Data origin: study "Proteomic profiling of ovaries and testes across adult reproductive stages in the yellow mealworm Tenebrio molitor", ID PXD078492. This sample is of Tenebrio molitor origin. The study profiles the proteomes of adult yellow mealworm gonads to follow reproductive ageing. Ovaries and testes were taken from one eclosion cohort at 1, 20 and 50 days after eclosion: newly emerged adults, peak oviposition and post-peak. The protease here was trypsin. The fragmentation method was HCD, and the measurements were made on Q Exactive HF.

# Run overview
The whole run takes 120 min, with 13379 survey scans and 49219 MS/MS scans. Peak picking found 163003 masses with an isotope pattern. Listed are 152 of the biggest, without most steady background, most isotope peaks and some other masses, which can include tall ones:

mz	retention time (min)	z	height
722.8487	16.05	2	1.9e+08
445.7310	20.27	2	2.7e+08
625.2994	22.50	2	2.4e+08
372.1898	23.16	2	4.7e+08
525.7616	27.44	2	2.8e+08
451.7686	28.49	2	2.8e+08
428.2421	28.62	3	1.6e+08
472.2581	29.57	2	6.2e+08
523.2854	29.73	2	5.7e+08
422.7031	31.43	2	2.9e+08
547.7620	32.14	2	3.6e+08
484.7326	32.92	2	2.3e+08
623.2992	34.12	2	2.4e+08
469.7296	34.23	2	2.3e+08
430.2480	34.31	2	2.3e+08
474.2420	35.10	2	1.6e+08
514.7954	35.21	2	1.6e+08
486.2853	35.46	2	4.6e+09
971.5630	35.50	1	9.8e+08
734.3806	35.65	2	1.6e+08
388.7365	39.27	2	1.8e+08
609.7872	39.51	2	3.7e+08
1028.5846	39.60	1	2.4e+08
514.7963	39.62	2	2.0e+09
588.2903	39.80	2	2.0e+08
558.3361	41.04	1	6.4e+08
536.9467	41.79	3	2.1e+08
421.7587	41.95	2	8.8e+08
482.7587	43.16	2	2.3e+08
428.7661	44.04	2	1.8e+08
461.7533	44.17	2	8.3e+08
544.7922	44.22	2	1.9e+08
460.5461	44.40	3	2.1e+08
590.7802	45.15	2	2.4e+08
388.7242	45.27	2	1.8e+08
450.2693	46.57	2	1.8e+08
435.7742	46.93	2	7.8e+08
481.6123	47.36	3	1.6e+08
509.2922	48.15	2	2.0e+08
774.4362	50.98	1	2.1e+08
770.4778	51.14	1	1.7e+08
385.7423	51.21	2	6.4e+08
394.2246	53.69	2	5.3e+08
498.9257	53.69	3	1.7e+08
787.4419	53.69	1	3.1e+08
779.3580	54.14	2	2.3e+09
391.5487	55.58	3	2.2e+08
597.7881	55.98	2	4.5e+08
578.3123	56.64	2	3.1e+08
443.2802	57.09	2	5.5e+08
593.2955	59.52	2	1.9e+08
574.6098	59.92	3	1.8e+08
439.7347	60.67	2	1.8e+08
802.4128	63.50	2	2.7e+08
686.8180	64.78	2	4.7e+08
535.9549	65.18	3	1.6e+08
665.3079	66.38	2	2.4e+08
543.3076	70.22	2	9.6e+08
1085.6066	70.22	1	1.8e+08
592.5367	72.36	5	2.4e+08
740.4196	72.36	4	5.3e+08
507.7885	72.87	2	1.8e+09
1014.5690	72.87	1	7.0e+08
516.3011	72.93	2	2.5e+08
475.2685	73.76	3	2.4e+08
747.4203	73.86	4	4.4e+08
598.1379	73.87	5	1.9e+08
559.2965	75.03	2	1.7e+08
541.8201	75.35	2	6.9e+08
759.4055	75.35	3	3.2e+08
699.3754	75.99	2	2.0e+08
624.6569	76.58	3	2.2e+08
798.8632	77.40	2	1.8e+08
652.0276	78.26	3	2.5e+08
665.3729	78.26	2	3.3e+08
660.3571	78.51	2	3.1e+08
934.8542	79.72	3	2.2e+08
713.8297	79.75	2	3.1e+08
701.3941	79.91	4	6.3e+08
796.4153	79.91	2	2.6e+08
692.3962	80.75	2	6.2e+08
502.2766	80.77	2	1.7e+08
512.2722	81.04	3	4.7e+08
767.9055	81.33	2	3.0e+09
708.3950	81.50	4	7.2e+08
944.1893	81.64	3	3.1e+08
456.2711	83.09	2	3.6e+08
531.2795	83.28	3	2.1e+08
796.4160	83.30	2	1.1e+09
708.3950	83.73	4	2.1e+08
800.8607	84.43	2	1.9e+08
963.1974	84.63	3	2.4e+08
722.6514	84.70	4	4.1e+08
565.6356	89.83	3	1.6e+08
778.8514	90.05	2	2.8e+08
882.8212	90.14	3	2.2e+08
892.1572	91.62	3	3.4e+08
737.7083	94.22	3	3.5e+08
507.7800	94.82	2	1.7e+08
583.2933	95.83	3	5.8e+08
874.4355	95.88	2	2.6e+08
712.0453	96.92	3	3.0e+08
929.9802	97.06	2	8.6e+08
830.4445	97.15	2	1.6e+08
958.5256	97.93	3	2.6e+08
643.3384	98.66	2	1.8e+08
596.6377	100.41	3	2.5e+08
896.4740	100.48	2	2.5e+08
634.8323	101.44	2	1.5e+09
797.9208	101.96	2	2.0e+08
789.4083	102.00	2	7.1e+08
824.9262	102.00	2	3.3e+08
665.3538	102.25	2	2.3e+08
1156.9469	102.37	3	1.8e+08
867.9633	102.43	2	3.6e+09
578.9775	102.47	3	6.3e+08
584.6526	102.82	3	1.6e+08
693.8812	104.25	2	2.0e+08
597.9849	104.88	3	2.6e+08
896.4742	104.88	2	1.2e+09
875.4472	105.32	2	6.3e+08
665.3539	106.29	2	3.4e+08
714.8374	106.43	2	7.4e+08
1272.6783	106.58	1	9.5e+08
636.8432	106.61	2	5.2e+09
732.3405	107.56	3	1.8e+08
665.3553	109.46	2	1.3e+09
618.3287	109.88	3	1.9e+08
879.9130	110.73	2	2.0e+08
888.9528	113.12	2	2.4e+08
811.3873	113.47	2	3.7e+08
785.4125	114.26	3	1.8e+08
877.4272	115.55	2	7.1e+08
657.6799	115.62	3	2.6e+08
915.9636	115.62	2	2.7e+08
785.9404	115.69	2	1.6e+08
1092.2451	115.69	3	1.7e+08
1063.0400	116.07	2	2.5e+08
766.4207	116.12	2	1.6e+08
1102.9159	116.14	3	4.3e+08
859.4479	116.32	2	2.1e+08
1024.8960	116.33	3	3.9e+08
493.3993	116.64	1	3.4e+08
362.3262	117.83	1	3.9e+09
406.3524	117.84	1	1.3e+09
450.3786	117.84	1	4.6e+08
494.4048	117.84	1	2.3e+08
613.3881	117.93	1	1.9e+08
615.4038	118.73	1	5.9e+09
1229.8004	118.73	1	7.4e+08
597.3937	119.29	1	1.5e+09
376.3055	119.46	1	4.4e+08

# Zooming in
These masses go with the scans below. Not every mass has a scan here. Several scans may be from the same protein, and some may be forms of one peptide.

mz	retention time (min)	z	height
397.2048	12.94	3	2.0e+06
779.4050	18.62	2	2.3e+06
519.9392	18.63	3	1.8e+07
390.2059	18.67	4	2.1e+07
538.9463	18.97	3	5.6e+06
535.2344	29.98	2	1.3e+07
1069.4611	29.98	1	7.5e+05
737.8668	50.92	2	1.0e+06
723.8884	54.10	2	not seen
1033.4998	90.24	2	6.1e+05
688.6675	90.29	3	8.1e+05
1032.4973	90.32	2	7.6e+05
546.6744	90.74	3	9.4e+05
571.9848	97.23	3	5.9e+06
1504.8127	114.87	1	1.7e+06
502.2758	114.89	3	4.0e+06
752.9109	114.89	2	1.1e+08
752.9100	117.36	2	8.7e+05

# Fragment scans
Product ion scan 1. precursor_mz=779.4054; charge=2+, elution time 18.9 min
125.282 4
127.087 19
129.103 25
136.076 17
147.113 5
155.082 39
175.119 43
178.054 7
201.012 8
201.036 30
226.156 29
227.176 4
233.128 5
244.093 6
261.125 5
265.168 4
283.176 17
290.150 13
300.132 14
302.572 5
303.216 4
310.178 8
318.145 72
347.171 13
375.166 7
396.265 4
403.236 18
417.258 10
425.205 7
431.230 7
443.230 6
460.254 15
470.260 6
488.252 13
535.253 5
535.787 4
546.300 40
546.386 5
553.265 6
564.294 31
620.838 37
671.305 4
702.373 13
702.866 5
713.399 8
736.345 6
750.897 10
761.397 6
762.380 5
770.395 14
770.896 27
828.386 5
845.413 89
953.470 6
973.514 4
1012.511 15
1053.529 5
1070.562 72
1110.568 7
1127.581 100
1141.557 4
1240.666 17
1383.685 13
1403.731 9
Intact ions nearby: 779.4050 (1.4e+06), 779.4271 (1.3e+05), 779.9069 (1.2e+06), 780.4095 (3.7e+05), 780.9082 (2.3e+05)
Rank 1: GPYLGPKPSDENKR
Confidence: 0.99
Other contenders: nothing close
Assigned peaks: {"a2": 127.087, "Imm-Y": 136.076, "b2": 155.082, "y1": 175.119, "internal PK": 226.156, "internal PY-CO": 233.128, "internal EN": 244.093, "internal PY": 261.125, "internal GPK": 283.176, "a3": 290.150, "b3-H2O": 300.132, "y2": 303.216, "b3": 318.145, "internal LGPK": 396.265, "a4": 403.236, "y3": 417.258, "b4": 431.230, "a5": 460.254, "b5": 488.252, "y9 2+": 535.787, "y4": 546.300, "y10 2+": 564.294, "y11 2+": 620.838, "internal PSDENK": 671.305, "y12 2+": 702.373, "b7": 713.399, "y13 2+": 750.897, "precursor-H2O 2+": 770.395, "precursor-NH3 2+": 770.896, "y7-NH3": 828.386, "y7": 845.413, "y8": 973.514, "b10": 1012.511, "y9-NH3": 1053.529, "y9": 1070.562, "y10": 1127.581, "b11": 1141.557, "y11": 1240.666, "b13": 1383.685, "y12": 1403.731}

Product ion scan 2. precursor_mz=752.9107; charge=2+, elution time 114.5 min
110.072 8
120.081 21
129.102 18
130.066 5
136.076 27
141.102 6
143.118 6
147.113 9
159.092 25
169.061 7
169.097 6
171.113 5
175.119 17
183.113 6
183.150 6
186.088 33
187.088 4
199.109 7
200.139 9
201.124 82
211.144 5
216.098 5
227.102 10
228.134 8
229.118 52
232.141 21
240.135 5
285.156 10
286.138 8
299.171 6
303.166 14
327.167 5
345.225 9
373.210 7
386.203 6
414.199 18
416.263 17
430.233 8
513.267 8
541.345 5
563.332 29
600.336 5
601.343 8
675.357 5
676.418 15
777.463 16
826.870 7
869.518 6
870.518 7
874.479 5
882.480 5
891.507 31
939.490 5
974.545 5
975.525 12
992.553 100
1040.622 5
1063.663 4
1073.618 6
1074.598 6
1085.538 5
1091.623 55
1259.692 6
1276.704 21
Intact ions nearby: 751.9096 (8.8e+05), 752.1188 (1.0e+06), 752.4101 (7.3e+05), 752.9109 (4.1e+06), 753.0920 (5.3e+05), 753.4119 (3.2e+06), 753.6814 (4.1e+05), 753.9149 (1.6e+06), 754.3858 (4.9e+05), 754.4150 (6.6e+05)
Rank 1: DIGQVTNTIFALGR
Confidence: 0.99
Other contenders: nothing close
Assigned peaks: {"Imm-F": 120.081, "internal IG-CO": 143.118, "internal IG": 171.113, "y1": 175.119, "internal GQ": 186.088, "internal QV-CO": 200.139, "a2": 201.124, "internal TN": 216.098, "internal QV": 228.134, "b2": 229.118, "y2": 232.141, "internal GQV": 285.156, "b3": 286.138, "internal IGQ": 299.171, "y3": 345.225, "a4": 386.203, "b4": 414.199, "y4": 416.263, "internal TNTI": 430.233, "b5": 513.267, "y5": 563.332, "y11-H2O 2+": 601.343, "y6": 676.418, "y7": 777.463, "y8-NH3": 874.479, "y8": 891.507, "y9-H2O": 974.545, "y9-NH3": 975.525, "y9": 992.553, "y10-H2O": 1073.618, "y10-NH3": 1074.598, "y10": 1091.623, "y12": 1276.704}

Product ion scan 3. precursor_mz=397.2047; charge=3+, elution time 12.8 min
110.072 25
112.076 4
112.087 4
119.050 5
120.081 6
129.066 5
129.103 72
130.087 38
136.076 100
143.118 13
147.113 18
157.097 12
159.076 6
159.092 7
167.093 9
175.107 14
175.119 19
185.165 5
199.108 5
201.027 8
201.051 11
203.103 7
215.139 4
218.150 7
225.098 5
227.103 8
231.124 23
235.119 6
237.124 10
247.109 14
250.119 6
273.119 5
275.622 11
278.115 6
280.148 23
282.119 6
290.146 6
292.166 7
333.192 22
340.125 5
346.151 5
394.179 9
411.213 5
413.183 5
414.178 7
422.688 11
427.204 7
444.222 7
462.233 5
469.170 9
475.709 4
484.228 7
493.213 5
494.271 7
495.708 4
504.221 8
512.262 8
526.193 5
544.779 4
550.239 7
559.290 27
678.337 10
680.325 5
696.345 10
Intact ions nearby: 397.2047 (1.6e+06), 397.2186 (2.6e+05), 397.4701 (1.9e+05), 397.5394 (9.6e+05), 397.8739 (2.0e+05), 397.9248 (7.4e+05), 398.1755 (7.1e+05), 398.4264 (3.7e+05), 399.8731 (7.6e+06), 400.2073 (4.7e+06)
Rank 1: TTYKHPEWK
Confidence: 0.99
Other contenders: nothing close
Assigned peaks: {"Imm-H": 110.072, "y1-H2O": 129.103, "y1-NH3": 130.087, "Imm-Y": 136.076, "y1": 147.113, "Imm-W": 159.092, "a2": 175.107, "internal PE-CO": 199.108, "b2": 203.103, "internal PE": 227.103, "internal HP": 235.119, "y4 2+": 280.148, "internal YK": 292.166, "y2": 333.192, "internal PEW": 413.183, "y3-H2O": 444.222, "y3": 462.233, "y8 2+": 544.779, "internal HPEW": 550.239, "y4": 559.290, "y5-H2O": 678.337, "y5": 696.345}

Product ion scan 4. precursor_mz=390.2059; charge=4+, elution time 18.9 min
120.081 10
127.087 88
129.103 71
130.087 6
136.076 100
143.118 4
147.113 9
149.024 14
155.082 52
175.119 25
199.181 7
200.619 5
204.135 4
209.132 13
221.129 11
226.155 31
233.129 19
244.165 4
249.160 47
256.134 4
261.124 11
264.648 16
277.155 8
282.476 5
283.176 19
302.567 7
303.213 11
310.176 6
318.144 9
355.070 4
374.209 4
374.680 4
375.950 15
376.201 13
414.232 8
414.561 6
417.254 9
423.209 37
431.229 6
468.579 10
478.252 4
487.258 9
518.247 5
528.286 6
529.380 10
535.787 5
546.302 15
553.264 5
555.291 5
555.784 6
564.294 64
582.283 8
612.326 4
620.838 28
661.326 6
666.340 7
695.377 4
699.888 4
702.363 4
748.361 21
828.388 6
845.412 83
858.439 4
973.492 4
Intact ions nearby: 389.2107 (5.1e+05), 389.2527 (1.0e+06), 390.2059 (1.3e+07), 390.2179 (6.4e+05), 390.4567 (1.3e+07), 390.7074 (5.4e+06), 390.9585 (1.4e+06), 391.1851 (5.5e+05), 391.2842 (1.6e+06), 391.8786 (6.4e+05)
The same neutral mass as scan 1, in a different charge state and at about the same time. Shared peaks include scan 1's y3, y4, y7, y8, y9 2+, y10 2+, y11 2+ and y12 2+.
Rank 1: GPYLGPKPSDENKR
Confidence: 0.99
Other contenders: nothing close
Assigned peaks: {"a2": 127.087, "Imm-Y": 136.076, "b2": 155.082, "y1": 175.119, "y3-NH3 2+": 200.619, "y3 2+": 209.132, "internal PK": 226.155, "internal PY-CO": 233.129, "internal YL-CO": 249.160, "internal PY": 261.124, "y4-H2O 2+": 264.648, "internal YL": 277.155, "y7 3+": 282.476, "internal GPK": 283.176, "y2": 303.213, "b3": 318.144, "internal PYL": 374.209, "y6 2+": 374.680, "y13 4+": 375.950, "y13 4+ iso1": 376.201, "y11 3+": 414.232, "y3": 417.254, "y7 2+": 423.209, "b4": 431.229, "y12 3+": 468.579, "y8-H2O 2+": 478.252, "y8 2+": 487.258, "y4-H2O": 528.286, "y9 2+": 535.787, "y4": 546.302, "y10-H2O 2+": 555.291, "y10-NH3 2+": 555.784, "y10 2+": 564.294, "y11-NH3 2+": 612.326, "y11 2+": 620.838, "y5": 661.326, "b7-H2O": 695.377, "y12 2+": 702.363, "y6": 748.361, "y7-NH3": 828.388, "y7": 845.412, "y8": 973.492}

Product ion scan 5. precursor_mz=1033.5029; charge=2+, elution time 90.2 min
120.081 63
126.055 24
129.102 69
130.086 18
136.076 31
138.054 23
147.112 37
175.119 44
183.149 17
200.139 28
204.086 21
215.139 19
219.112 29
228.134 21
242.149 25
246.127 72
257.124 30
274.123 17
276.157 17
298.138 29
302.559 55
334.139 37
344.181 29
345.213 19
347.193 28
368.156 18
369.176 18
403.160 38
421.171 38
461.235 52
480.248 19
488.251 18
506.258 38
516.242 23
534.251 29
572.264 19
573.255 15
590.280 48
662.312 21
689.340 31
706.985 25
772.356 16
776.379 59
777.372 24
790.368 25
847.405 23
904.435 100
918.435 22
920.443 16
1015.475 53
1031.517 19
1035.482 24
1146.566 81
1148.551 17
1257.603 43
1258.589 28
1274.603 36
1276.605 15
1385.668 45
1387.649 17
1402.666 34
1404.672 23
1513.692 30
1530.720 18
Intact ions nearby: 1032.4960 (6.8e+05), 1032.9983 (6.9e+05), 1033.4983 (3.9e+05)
Rank 1: FADSLQQQIEGASVENAEK as its M+2 isotope
Confidence: 0.99
Other contenders: nothing close
Assigned peaks: {"Imm-F": 120.081, "y1-H2O": 129.102, "y1-NH3": 130.086, "y1": 147.112, "b2": 219.112, "internal LQ": 242.149, "internal QQ": 257.124, "y2": 276.157, "b3": 334.139, "y3": 347.193, "b4-H2O": 403.160, "b4": 421.171, "y4": 461.235, "a5": 506.258, "b5-H2O": 516.242, "b5": 534.251, "y5-H2O": 572.264, "y5-NH3": 573.255, "y5": 590.280, "b6": 662.312, "y6": 689.340, "b7-H2O": 772.356, "y7": 776.379, "b7": 790.368, "y8": 847.405, "y9": 904.435, "b8": 918.435, "y10-H2O": 1015.475, "b9": 1031.517, "y11": 1146.566, "y12-NH3": 1257.603, "y12": 1274.603, "y13-NH3": 1385.668, "y13": 1402.666, "y14-NH3": 1513.692, "y14": 1530.720}

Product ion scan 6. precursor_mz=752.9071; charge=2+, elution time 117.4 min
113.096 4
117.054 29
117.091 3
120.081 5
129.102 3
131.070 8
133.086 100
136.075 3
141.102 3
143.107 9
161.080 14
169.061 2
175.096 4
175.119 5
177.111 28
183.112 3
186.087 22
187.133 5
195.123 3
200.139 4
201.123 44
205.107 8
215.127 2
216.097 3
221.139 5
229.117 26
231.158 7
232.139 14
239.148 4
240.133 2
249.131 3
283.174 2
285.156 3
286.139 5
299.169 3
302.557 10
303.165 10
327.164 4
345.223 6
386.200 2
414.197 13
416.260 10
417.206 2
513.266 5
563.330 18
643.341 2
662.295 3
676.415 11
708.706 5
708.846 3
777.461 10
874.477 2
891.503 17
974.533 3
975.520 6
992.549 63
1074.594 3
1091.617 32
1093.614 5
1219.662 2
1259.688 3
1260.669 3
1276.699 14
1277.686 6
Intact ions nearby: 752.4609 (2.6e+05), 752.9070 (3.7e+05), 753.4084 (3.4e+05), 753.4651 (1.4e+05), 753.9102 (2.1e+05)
The same precursor as scan 2, but 3 min later. Shared peaks include that scan's y4, y5, y6, y7, y8, y9, y10 and y12.
Rank 1: DIGQVTNTIFALGR
Confidence: 0.99
Other contenders: nothing close
Assigned peaks: {"Imm-F": 120.081, "y1": 175.119, "internal GQ": 186.087, "a2": 201.123, "internal TN": 216.097, "b2": 229.117, "y2": 232.139, "internal GQV": 285.156, "b3": 286.139, "internal IGQ": 299.169, "y3": 345.223, "a4": 386.200, "b4": 414.197, "y4": 416.260, "b5": 513.266, "y5": 563.330, "y6": 676.415, "y7": 777.461, "y8-NH3": 874.477, "y8": 891.503, "y9-H2O": 974.533, "y9-NH3": 975.520, "y9": 992.549, "y10-NH3": 1074.594, "y10": 1091.617, "y12": 1276.699}

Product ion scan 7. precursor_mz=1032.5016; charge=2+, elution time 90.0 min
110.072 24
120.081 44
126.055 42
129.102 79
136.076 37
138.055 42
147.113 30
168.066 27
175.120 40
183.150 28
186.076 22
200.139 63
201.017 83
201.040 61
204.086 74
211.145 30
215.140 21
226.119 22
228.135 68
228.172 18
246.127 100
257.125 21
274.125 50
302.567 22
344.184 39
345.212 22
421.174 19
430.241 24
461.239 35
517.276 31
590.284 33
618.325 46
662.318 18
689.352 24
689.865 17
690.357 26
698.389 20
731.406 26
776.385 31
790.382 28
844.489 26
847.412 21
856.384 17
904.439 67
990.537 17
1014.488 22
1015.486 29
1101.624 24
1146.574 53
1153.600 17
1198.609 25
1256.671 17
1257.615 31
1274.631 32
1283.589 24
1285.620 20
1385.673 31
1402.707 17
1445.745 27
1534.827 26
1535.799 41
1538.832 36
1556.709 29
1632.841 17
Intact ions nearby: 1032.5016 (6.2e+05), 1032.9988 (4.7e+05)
Rank 1: FADSLQQQIEGASVENAEK
Confidence: 0.99
Other contenders: nothing close
Assigned peaks: {"Imm-F": 120.081, "y1-H2O": 129.102, "y1": 147.113, "b4": 421.174, "y4": 461.239, "y5": 590.284, "b6": 662.318, "y6": 689.352, "y7": 776.385, "b7": 790.382, "y8": 847.412, "y9": 904.439, "b9-NH3": 1014.488, "y10-H2O": 1015.486, "y11": 1146.574, "y12-NH3": 1257.615, "y12": 1274.631, "y13-NH3": 1385.673, "y13": 1402.707}

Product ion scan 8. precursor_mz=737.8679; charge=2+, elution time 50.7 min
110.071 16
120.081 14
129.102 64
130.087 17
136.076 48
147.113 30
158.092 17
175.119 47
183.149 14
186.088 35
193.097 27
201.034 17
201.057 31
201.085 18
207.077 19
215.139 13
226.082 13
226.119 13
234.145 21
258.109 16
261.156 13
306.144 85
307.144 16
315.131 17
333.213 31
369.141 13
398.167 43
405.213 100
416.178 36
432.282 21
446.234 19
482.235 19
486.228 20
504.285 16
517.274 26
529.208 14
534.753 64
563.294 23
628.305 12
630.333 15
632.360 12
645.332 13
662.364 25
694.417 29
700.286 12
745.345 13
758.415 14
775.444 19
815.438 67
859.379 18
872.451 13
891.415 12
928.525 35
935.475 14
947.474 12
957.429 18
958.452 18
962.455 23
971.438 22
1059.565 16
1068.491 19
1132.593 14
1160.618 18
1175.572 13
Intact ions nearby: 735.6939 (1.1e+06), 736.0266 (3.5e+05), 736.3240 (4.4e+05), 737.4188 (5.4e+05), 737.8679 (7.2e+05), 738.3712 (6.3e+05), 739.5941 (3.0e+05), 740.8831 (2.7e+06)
Rank 1: (cam)-AGETMIGLQAGQNK
Confidence: 0.70
Other contenders: nothing close
Assigned peaks: {"y1-H2O": 129.102, "y1-NH3": 130.087, "y1": 147.113, "a2": 158.092, "b2": 186.088, "y2": 261.156, "b3": 315.131, "b4-H2O": 398.167, "b4": 416.178, "y4": 446.234, "y5": 517.274, "b5-H2O": 529.208, "y6-NH3": 628.305, "y6": 645.332, "y7": 758.415, "y8": 815.438, "y9": 928.525, "y10": 1059.565, "y11": 1160.618}

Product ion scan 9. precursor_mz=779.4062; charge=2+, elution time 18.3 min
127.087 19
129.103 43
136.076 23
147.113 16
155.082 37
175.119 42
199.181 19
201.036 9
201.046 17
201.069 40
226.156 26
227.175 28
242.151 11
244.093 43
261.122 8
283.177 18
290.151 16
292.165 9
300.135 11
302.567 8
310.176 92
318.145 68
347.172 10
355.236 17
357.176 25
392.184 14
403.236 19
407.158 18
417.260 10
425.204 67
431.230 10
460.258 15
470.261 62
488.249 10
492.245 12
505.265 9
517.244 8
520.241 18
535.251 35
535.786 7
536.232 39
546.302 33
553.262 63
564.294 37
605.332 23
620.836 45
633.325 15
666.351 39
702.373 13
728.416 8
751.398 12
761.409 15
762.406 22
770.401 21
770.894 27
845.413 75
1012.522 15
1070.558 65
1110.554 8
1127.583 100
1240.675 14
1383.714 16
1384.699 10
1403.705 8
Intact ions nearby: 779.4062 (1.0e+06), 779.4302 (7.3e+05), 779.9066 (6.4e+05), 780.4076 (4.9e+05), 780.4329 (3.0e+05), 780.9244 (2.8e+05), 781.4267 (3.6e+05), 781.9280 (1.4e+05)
The same precursor as scan 1. The peaks in common include scan 1's y7, y9, y9 2+, y10, y10 2+, y11, y11 2+ and y12 2+.
Rank 1: GPYLGPKPSDENKR
Confidence: 0.99
Other contenders: nothing close
Assigned peaks: {"a2": 127.087, "Imm-Y": 136.076, "b2": 155.082, "y1": 175.119, "internal PK": 226.156, "internal EN": 244.093, "internal PY": 261.122, "internal GPK": 283.177, "a3": 290.151, "b3-H2O": 300.135, "b3": 318.145, "a4": 403.236, "y3": 417.260, "b4": 431.230, "a5": 460.258, "b5": 488.249, "y9 2+": 535.786, "y4": 546.302, "y10 2+": 564.294, "y11 2+": 620.836, "y12 2+": 702.373, "precursor-H2O 2+": 770.401, "precursor-NH3 2+": 770.894, "y7": 845.413, "b10": 1012.522, "y9": 1070.558, "y10-NH3": 1110.554, "y10": 1127.583, "y11": 1240.675, "b13": 1383.714}

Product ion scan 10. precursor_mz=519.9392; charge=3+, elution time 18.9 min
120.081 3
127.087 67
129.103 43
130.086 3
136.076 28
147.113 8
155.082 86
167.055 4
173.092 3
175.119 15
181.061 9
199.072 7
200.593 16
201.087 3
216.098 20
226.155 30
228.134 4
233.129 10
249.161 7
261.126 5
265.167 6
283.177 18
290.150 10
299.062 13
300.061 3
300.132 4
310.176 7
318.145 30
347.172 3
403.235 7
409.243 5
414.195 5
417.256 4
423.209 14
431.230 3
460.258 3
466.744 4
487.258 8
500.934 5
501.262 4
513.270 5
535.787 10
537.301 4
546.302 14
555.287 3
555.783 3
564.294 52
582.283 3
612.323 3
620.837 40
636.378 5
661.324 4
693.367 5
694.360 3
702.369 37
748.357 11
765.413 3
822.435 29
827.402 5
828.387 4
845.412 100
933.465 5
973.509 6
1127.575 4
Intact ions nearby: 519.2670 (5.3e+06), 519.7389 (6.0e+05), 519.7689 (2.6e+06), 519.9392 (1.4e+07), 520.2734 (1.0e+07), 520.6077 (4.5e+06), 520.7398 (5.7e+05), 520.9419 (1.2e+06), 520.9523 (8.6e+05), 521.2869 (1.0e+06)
The same neutral mass as scan 1, at another charge and at about the same time. Recurring here: scan 1's y4, y7, y8, y9 2+, y10, y10 2+, y11 2+ and y12 2+.
Rank 1: GPYLGPKPSDENKR
Confidence: 0.99
Other contenders: nothing close
Assigned peaks: {"a2": 127.087, "Imm-Y": 136.076, "b2": 155.082, "y1": 175.119, "internal PK": 226.155, "internal PY-CO": 233.129, "internal PY": 261.126, "internal GPK": 283.177, "a3": 290.150, "b3-H2O": 300.132, "b3": 318.145, "a4": 403.235, "y3": 417.256, "y7 2+": 423.209, "b4": 431.230, "y8 2+": 487.258, "y13 3+": 500.934, "y9 2+": 535.787, "y4": 546.302, "y10-H2O 2+": 555.287, "y10-NH3 2+": 555.783, "y10 2+": 564.294, "y11-NH3 2+": 612.323, "y11 2+": 620.837, "y5": 661.324, "y12-H2O 2+": 693.367, "y12 2+": 702.369, "y6": 748.357, "y7-H2O": 827.402, "y7-NH3": 828.387, "y7": 845.412, "y8": 973.509, "y10": 1127.575}

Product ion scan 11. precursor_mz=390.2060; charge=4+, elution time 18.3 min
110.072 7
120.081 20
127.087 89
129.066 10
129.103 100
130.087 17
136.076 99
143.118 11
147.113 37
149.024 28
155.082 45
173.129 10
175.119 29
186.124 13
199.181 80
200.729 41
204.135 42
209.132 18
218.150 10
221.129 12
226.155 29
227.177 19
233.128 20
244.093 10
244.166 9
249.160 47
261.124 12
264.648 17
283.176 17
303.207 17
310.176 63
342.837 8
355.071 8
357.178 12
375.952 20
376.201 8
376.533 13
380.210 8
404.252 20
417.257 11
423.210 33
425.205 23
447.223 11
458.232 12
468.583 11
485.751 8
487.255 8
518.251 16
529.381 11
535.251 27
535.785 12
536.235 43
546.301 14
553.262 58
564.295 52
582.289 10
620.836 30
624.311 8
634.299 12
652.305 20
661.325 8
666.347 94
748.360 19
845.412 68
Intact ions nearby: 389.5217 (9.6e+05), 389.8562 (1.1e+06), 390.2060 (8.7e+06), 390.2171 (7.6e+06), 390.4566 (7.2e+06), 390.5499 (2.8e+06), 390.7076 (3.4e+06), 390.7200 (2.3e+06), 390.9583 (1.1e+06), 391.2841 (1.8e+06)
Same precursor as scan 4. Recurring here: scan 4's y7, y7 2+, y8 2+, y9 2+, y10 2+, y11 2+, y12 3+ and y13 4+.
Rank 1: GPYLGPKPSDENKR
Confidence: 0.99
Other contenders: nothing close
Assigned peaks: {"a2": 127.087, "Imm-Y": 136.076, "b2": 155.082, "y1": 175.119, "y3 2+": 209.132, "y4-H2O 2+": 264.648, "internal GPK": 283.176, "y13 4+": 375.952, "y13 4+ iso1": 376.201, "y10 3+": 376.533, "y3": 417.257, "y7 2+": 423.210, "y12 3+": 468.583, "y8 2+": 487.255, "y9 2+": 535.785, "y4": 546.301, "y10 2+": 564.295, "y11 2+": 620.836, "y5": 661.325, "y6": 748.360, "y7": 845.412}

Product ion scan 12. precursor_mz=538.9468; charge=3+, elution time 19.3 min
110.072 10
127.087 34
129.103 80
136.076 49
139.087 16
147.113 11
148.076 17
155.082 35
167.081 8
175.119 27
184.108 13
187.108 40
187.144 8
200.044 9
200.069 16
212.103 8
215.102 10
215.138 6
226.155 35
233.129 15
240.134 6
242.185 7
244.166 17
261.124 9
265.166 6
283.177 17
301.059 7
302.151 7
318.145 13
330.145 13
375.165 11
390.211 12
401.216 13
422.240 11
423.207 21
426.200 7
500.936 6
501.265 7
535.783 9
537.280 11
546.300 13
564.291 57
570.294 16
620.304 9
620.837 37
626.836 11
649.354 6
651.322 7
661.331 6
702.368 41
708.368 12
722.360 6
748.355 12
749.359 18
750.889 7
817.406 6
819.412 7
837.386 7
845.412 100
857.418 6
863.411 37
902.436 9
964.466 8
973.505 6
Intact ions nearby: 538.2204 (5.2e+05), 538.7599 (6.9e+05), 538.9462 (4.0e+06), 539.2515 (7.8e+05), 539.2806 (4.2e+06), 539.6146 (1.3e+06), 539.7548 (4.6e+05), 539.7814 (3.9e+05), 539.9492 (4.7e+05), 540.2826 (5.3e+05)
Rank 1: unassigned

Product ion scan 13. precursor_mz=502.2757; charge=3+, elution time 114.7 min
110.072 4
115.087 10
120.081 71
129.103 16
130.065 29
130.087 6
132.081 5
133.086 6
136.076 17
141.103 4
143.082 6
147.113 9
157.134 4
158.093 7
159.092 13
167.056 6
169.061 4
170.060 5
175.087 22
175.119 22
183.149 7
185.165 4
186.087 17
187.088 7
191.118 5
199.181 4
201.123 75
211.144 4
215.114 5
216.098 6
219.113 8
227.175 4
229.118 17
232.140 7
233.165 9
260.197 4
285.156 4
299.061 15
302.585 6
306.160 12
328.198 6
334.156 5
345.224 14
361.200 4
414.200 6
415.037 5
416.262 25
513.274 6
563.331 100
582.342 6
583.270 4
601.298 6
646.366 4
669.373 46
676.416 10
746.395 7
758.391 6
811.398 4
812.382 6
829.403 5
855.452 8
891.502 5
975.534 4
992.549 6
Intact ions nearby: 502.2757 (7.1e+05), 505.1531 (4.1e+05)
The same neutral mass as scan 2, in a different charge state and at about the same time. Shared peaks include scan 2's y1, y2, y3, y4, y5, y6, y8 and y9.
Rank 1: DIGQVTNTIFALGR
Confidence: 0.99
Other contenders: nothing close
Assigned peaks: {"Imm-F": 120.081, "y1-NH3": 158.093, "y1": 175.119, "internal GQ": 186.087, "internal FA-CO": 191.118, "a2": 201.123, "y2-NH3": 215.114, "internal TN": 216.098, "internal FA": 219.113, "b2": 229.118, "y2": 232.140, "internal GQV": 285.156, "y3-NH3": 328.198, "y3": 345.224, "b4": 414.200, "y4": 416.262, "y5": 563.331, "y6": 676.416, "b8-H2O": 811.398, "b8-NH3": 812.382, "b8": 829.403, "y8": 891.502, "y9-NH3": 975.534, "y9": 992.549}

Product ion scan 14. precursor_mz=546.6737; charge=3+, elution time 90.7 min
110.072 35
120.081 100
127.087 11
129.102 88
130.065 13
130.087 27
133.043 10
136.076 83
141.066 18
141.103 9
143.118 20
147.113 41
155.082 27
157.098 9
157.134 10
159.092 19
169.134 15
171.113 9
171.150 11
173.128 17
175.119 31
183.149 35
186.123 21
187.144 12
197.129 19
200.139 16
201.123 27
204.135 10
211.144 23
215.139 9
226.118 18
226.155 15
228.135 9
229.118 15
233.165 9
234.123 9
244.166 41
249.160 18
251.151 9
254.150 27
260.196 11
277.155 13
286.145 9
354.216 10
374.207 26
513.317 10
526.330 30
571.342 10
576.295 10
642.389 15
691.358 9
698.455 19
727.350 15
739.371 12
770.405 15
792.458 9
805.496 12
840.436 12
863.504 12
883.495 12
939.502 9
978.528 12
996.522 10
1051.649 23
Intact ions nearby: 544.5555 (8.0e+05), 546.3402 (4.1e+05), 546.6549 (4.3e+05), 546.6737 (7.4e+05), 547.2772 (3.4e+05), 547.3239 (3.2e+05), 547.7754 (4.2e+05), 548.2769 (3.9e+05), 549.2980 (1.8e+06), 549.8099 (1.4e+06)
Rank 1: VPIYIPQKPEVIIK as its M+1 isotope
Confidence: 0.90
Other contenders: nothing close
Assigned peaks: {"y1-H2O": 129.102, "y1-NH3": 130.087, "Imm-Y": 136.076, "y1": 147.113, "a2": 169.134, "y3 2+": 187.144, "b2": 197.129, "y2": 260.196, "internal PQK": 354.216, "internal PIY": 374.207, "y13 3+": 513.317, "y9 2+": 526.330, "y9": 1051.649}

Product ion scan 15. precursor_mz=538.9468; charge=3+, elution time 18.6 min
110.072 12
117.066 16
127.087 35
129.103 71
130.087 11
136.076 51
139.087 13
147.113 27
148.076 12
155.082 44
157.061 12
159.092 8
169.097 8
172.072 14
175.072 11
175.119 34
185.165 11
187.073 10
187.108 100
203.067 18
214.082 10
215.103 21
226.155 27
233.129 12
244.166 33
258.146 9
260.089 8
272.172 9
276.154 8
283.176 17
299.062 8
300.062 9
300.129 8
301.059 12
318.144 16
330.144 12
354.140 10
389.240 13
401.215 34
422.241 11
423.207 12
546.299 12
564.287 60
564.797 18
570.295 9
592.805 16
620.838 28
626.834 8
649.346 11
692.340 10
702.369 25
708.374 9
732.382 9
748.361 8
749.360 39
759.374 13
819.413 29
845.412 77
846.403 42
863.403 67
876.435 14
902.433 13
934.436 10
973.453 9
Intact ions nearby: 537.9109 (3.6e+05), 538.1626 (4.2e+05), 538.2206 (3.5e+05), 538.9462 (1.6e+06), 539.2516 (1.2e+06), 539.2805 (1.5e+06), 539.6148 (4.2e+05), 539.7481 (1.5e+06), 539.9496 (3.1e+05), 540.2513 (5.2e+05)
Relative to scan 9, the neutral mass is about 57.02 Da heavier. The peaks in common include that scan's b2, b3, y1, y4 and y7. Shifted by that mass, divided by the ion's charge: that scan's y10 2+ to 592.805, y11 2+ to 649.346.
Rank 1: GPYLGPK(cam)PSDENKR
Confidence: 0.70
Other contenders: nothing close
Assigned peaks: {"a2": 127.087, "Imm-Y": 136.076, "b2": 155.082, "y1": 175.119, "b3": 318.144, "y7 2+": 423.207, "y4": 546.299, "y10 2+": 592.805, "y11 2+": 649.346, "y6": 748.361, "y7": 845.412}

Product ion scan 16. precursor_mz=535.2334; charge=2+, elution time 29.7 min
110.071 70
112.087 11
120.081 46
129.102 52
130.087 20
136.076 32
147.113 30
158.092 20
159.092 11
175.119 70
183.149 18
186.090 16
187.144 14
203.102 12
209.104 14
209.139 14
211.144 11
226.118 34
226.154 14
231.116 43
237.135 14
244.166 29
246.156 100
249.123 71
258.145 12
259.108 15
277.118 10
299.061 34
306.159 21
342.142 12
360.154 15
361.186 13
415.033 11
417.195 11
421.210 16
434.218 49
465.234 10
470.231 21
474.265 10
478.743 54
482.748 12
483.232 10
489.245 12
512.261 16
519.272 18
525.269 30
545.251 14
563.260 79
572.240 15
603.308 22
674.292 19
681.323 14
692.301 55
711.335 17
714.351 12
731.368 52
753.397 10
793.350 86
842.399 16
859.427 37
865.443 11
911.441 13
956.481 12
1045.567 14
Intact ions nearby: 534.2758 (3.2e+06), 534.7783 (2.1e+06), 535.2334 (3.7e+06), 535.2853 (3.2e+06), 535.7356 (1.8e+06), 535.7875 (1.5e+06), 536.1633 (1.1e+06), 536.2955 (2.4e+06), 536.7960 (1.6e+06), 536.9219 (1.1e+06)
Rank 1: EFTEEQMR
Confidence: 0.98
Other contenders: nothing close
Assigned peaks: {"Imm-R-NH3": 112.087, "Imm-F": 120.081, "y1-NH3": 158.092, "y1": 175.119, "a2": 249.123, "b2-H2O": 259.108, "b2": 277.118, "y2": 306.159, "b3-H2O": 360.154, "y3-NH3": 417.195, "y3": 434.218, "y4-H2O": 545.251, "y4": 563.260, "y5-H2O": 674.292, "y5": 692.301, "y6": 793.350}

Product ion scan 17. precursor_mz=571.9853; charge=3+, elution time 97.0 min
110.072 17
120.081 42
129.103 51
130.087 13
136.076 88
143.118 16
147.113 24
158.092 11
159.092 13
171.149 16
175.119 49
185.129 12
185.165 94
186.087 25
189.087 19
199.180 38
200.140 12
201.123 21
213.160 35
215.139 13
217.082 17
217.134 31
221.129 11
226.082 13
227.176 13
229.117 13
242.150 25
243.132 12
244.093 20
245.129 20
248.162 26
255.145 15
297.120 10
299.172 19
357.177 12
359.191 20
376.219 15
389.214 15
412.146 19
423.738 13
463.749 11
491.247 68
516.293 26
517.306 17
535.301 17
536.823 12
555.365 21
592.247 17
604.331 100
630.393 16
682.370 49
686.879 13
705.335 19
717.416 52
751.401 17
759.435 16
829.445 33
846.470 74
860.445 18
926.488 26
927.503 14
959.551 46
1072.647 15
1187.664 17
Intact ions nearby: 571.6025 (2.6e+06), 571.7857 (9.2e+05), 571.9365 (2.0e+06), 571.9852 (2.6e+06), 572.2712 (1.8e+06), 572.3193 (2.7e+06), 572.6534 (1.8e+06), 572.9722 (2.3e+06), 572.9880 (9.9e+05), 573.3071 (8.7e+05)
Rank 1: VLENADLLSELKVDR
Confidence: 0.99
Other contenders: nothing close
Assigned peaks: {"y1-NH3": 158.092, "y1": 175.119, "a2": 185.165, "b2": 213.160, "internal LEN": 357.177, "y3": 389.214, "y7 2+": 423.738, "y4": 517.306, "y9 2+": 536.823, "y5": 630.393, "y12 2+": 686.879, "y13 2+": 751.401, "y6": 759.435, "y7-NH3": 829.445, "y7": 846.470, "y8": 959.551, "y9": 1072.647, "y10": 1187.664}

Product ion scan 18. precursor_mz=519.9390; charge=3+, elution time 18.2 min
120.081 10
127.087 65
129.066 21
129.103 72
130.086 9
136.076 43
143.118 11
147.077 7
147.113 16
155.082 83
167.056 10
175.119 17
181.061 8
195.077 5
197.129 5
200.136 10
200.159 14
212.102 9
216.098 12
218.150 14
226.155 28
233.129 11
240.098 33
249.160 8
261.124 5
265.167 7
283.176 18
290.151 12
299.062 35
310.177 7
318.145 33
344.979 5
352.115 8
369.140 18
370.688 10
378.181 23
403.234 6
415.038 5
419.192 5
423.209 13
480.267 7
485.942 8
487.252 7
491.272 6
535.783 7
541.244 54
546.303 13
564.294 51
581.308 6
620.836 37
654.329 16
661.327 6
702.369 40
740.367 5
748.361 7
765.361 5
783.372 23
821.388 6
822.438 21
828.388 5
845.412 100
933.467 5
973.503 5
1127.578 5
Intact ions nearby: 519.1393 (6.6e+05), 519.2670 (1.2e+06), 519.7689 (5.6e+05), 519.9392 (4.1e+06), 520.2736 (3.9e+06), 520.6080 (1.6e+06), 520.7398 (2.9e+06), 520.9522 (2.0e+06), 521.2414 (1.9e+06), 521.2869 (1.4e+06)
Same neutral mass as scan 11, in a different charge state and at about the same time. The peaks in common include scan 11's y5, y6, y7, y7 2+, y8 2+, y9 2+, y10 2+ and y11 2+.
Rank 1: GPYLGPKPSDENKR
Confidence: 0.99
Other contenders: nothing close
Assigned peaks: {"a2": 127.087, "Imm-Y": 136.076, "b2": 155.082, "y1": 175.119, "internal PK": 226.155, "internal PY-CO": 233.129, "internal PY": 261.124, "internal GPK": 283.176, "a3": 290.151, "b3": 318.145, "y7 2+": 423.209, "y8 2+": 487.252, "y9 2+": 535.783, "y4": 546.303, "y10 2+": 564.294, "y11 2+": 620.836, "y5": 661.327, "y12 2+": 702.369, "y6": 748.361, "y7-NH3": 828.388, "y7": 845.412, "y8": 973.503, "y10": 1127.578}

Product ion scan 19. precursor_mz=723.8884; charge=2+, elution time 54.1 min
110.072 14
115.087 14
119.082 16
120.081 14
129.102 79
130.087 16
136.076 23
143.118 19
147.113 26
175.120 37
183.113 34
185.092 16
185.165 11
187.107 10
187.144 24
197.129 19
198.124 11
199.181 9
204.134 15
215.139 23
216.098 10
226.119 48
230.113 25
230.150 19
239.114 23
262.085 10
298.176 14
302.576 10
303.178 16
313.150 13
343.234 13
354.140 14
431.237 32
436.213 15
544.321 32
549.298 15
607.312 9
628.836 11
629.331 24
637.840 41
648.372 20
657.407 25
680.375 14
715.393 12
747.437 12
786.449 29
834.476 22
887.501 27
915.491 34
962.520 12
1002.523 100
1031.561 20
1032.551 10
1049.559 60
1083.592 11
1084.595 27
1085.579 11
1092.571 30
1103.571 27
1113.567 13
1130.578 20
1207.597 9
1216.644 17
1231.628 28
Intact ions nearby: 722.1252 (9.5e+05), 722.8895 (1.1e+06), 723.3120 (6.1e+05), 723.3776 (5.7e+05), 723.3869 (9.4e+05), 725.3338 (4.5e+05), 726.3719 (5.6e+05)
Rank 1: ITTQSEELLQQR as its M+1 isotope
Confidence: 0.99
Other contenders: nothing close
Assigned peaks: {"y1": 175.120, "a2": 187.144, "b2-H2O": 197.129, "b2": 215.139, "b3-H2O": 298.176, "y2": 303.178, "y3": 431.237, "y4": 544.321, "y10-H2O 2+": 607.312, "y5": 657.407, "y6": 786.449, "y7": 915.491, "y8": 1002.523, "y9": 1130.578, "y10": 1231.628}

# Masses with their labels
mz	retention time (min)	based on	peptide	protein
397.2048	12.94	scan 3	TTYKHPEWK	Calponin-homology (CH) domain-containing protein (A0A8J6L2B6)
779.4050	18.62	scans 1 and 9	GPYLGPKPSDENKR	Calponin-homology (CH) domain-containing protein (A0A8J6L2B6)
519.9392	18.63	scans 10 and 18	GPYLGPKPSDENKR	Calponin-homology (CH) domain-containing protein (A0A8J6L2B6)
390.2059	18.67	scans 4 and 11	GPYLGPKPSDENKR	Calponin-homology (CH) domain-containing protein (A0A8J6L2B6)
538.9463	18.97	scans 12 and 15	GPYLGPK(cam)PSDENKR (uncertain)	Calponin-homology (CH) domain-containing protein (A0A8J6L2B6), if the peptide is right
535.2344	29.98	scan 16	EFTEEQMR	Calponin-homology (CH) domain-containing protein (A0A8J6L2B6)
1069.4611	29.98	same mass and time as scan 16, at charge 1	EFTEEQMR	Calponin-homology (CH) domain-containing protein (A0A8J6L2B6)
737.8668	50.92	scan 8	(cam)-AGETMIGLQAGQNK (uncertain)	Calponin-homology (CH) domain-containing protein (A0A8J6L2B6), if the peptide is right
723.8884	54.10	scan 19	ITTQSEELLQQR as its M+1 isotope	CLIP1 zinc knuckle domain-containing protein (A0A8J6LJB8)
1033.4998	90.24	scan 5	FADSLQQQIEGASVENAEK as its M+2 isotope	CLIP1 zinc knuckle domain-containing protein (A0A8J6LJB8)
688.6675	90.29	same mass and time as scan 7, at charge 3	FADSLQQQIEGASVENAEK	CLIP1 zinc knuckle domain-containing protein (A0A8J6LJB8)
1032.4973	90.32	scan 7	FADSLQQQIEGASVENAEK	CLIP1 zinc knuckle domain-containing protein (A0A8J6LJB8)
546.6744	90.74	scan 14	VPIYIPQKPEVIIK as its M+1 isotope	CLIP1 zinc knuckle domain-containing protein (A0A8J6LJB8)
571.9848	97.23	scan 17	VLENADLLSELKVDR	CLIP1 zinc knuckle domain-containing protein (A0A8J6LJB8)
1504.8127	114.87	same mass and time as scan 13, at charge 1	DIGQVTNTIFALGR	Calponin-homology (CH) domain-containing protein (A0A8J6L2B6)
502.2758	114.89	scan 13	DIGQVTNTIFALGR	Calponin-homology (CH) domain-containing protein (A0A8J6L2B6)
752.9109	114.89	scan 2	DIGQVTNTIFALGR	Calponin-homology (CH) domain-containing protein (A0A8J6L2B6)
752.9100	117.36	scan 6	DIGQVTNTIFALGR	Calponin-homology (CH) domain-containing protein (A0A8J6L2B6)

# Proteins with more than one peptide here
- Scans 1, 2, 3, 4, 6, 9, 10, 11, 13, 16 and 18: 4 peptides of Calponin-homology (CH) domain-containing protein (GEV33_013772, A0A8J6L2B6). These scans cover residues 107-151 of its 280 residues. Scans 8 and 15 may belong here too.
- Scans 5, 7, 14, 17 and 19: 4 peptides of CLIP1 zinc knuckle domain-containing protein (GEV33_006905, A0A8J6LJB8). These scans cover residues 74-88, 187-205, 595-606 and 1773-1786 of its 5385 residues.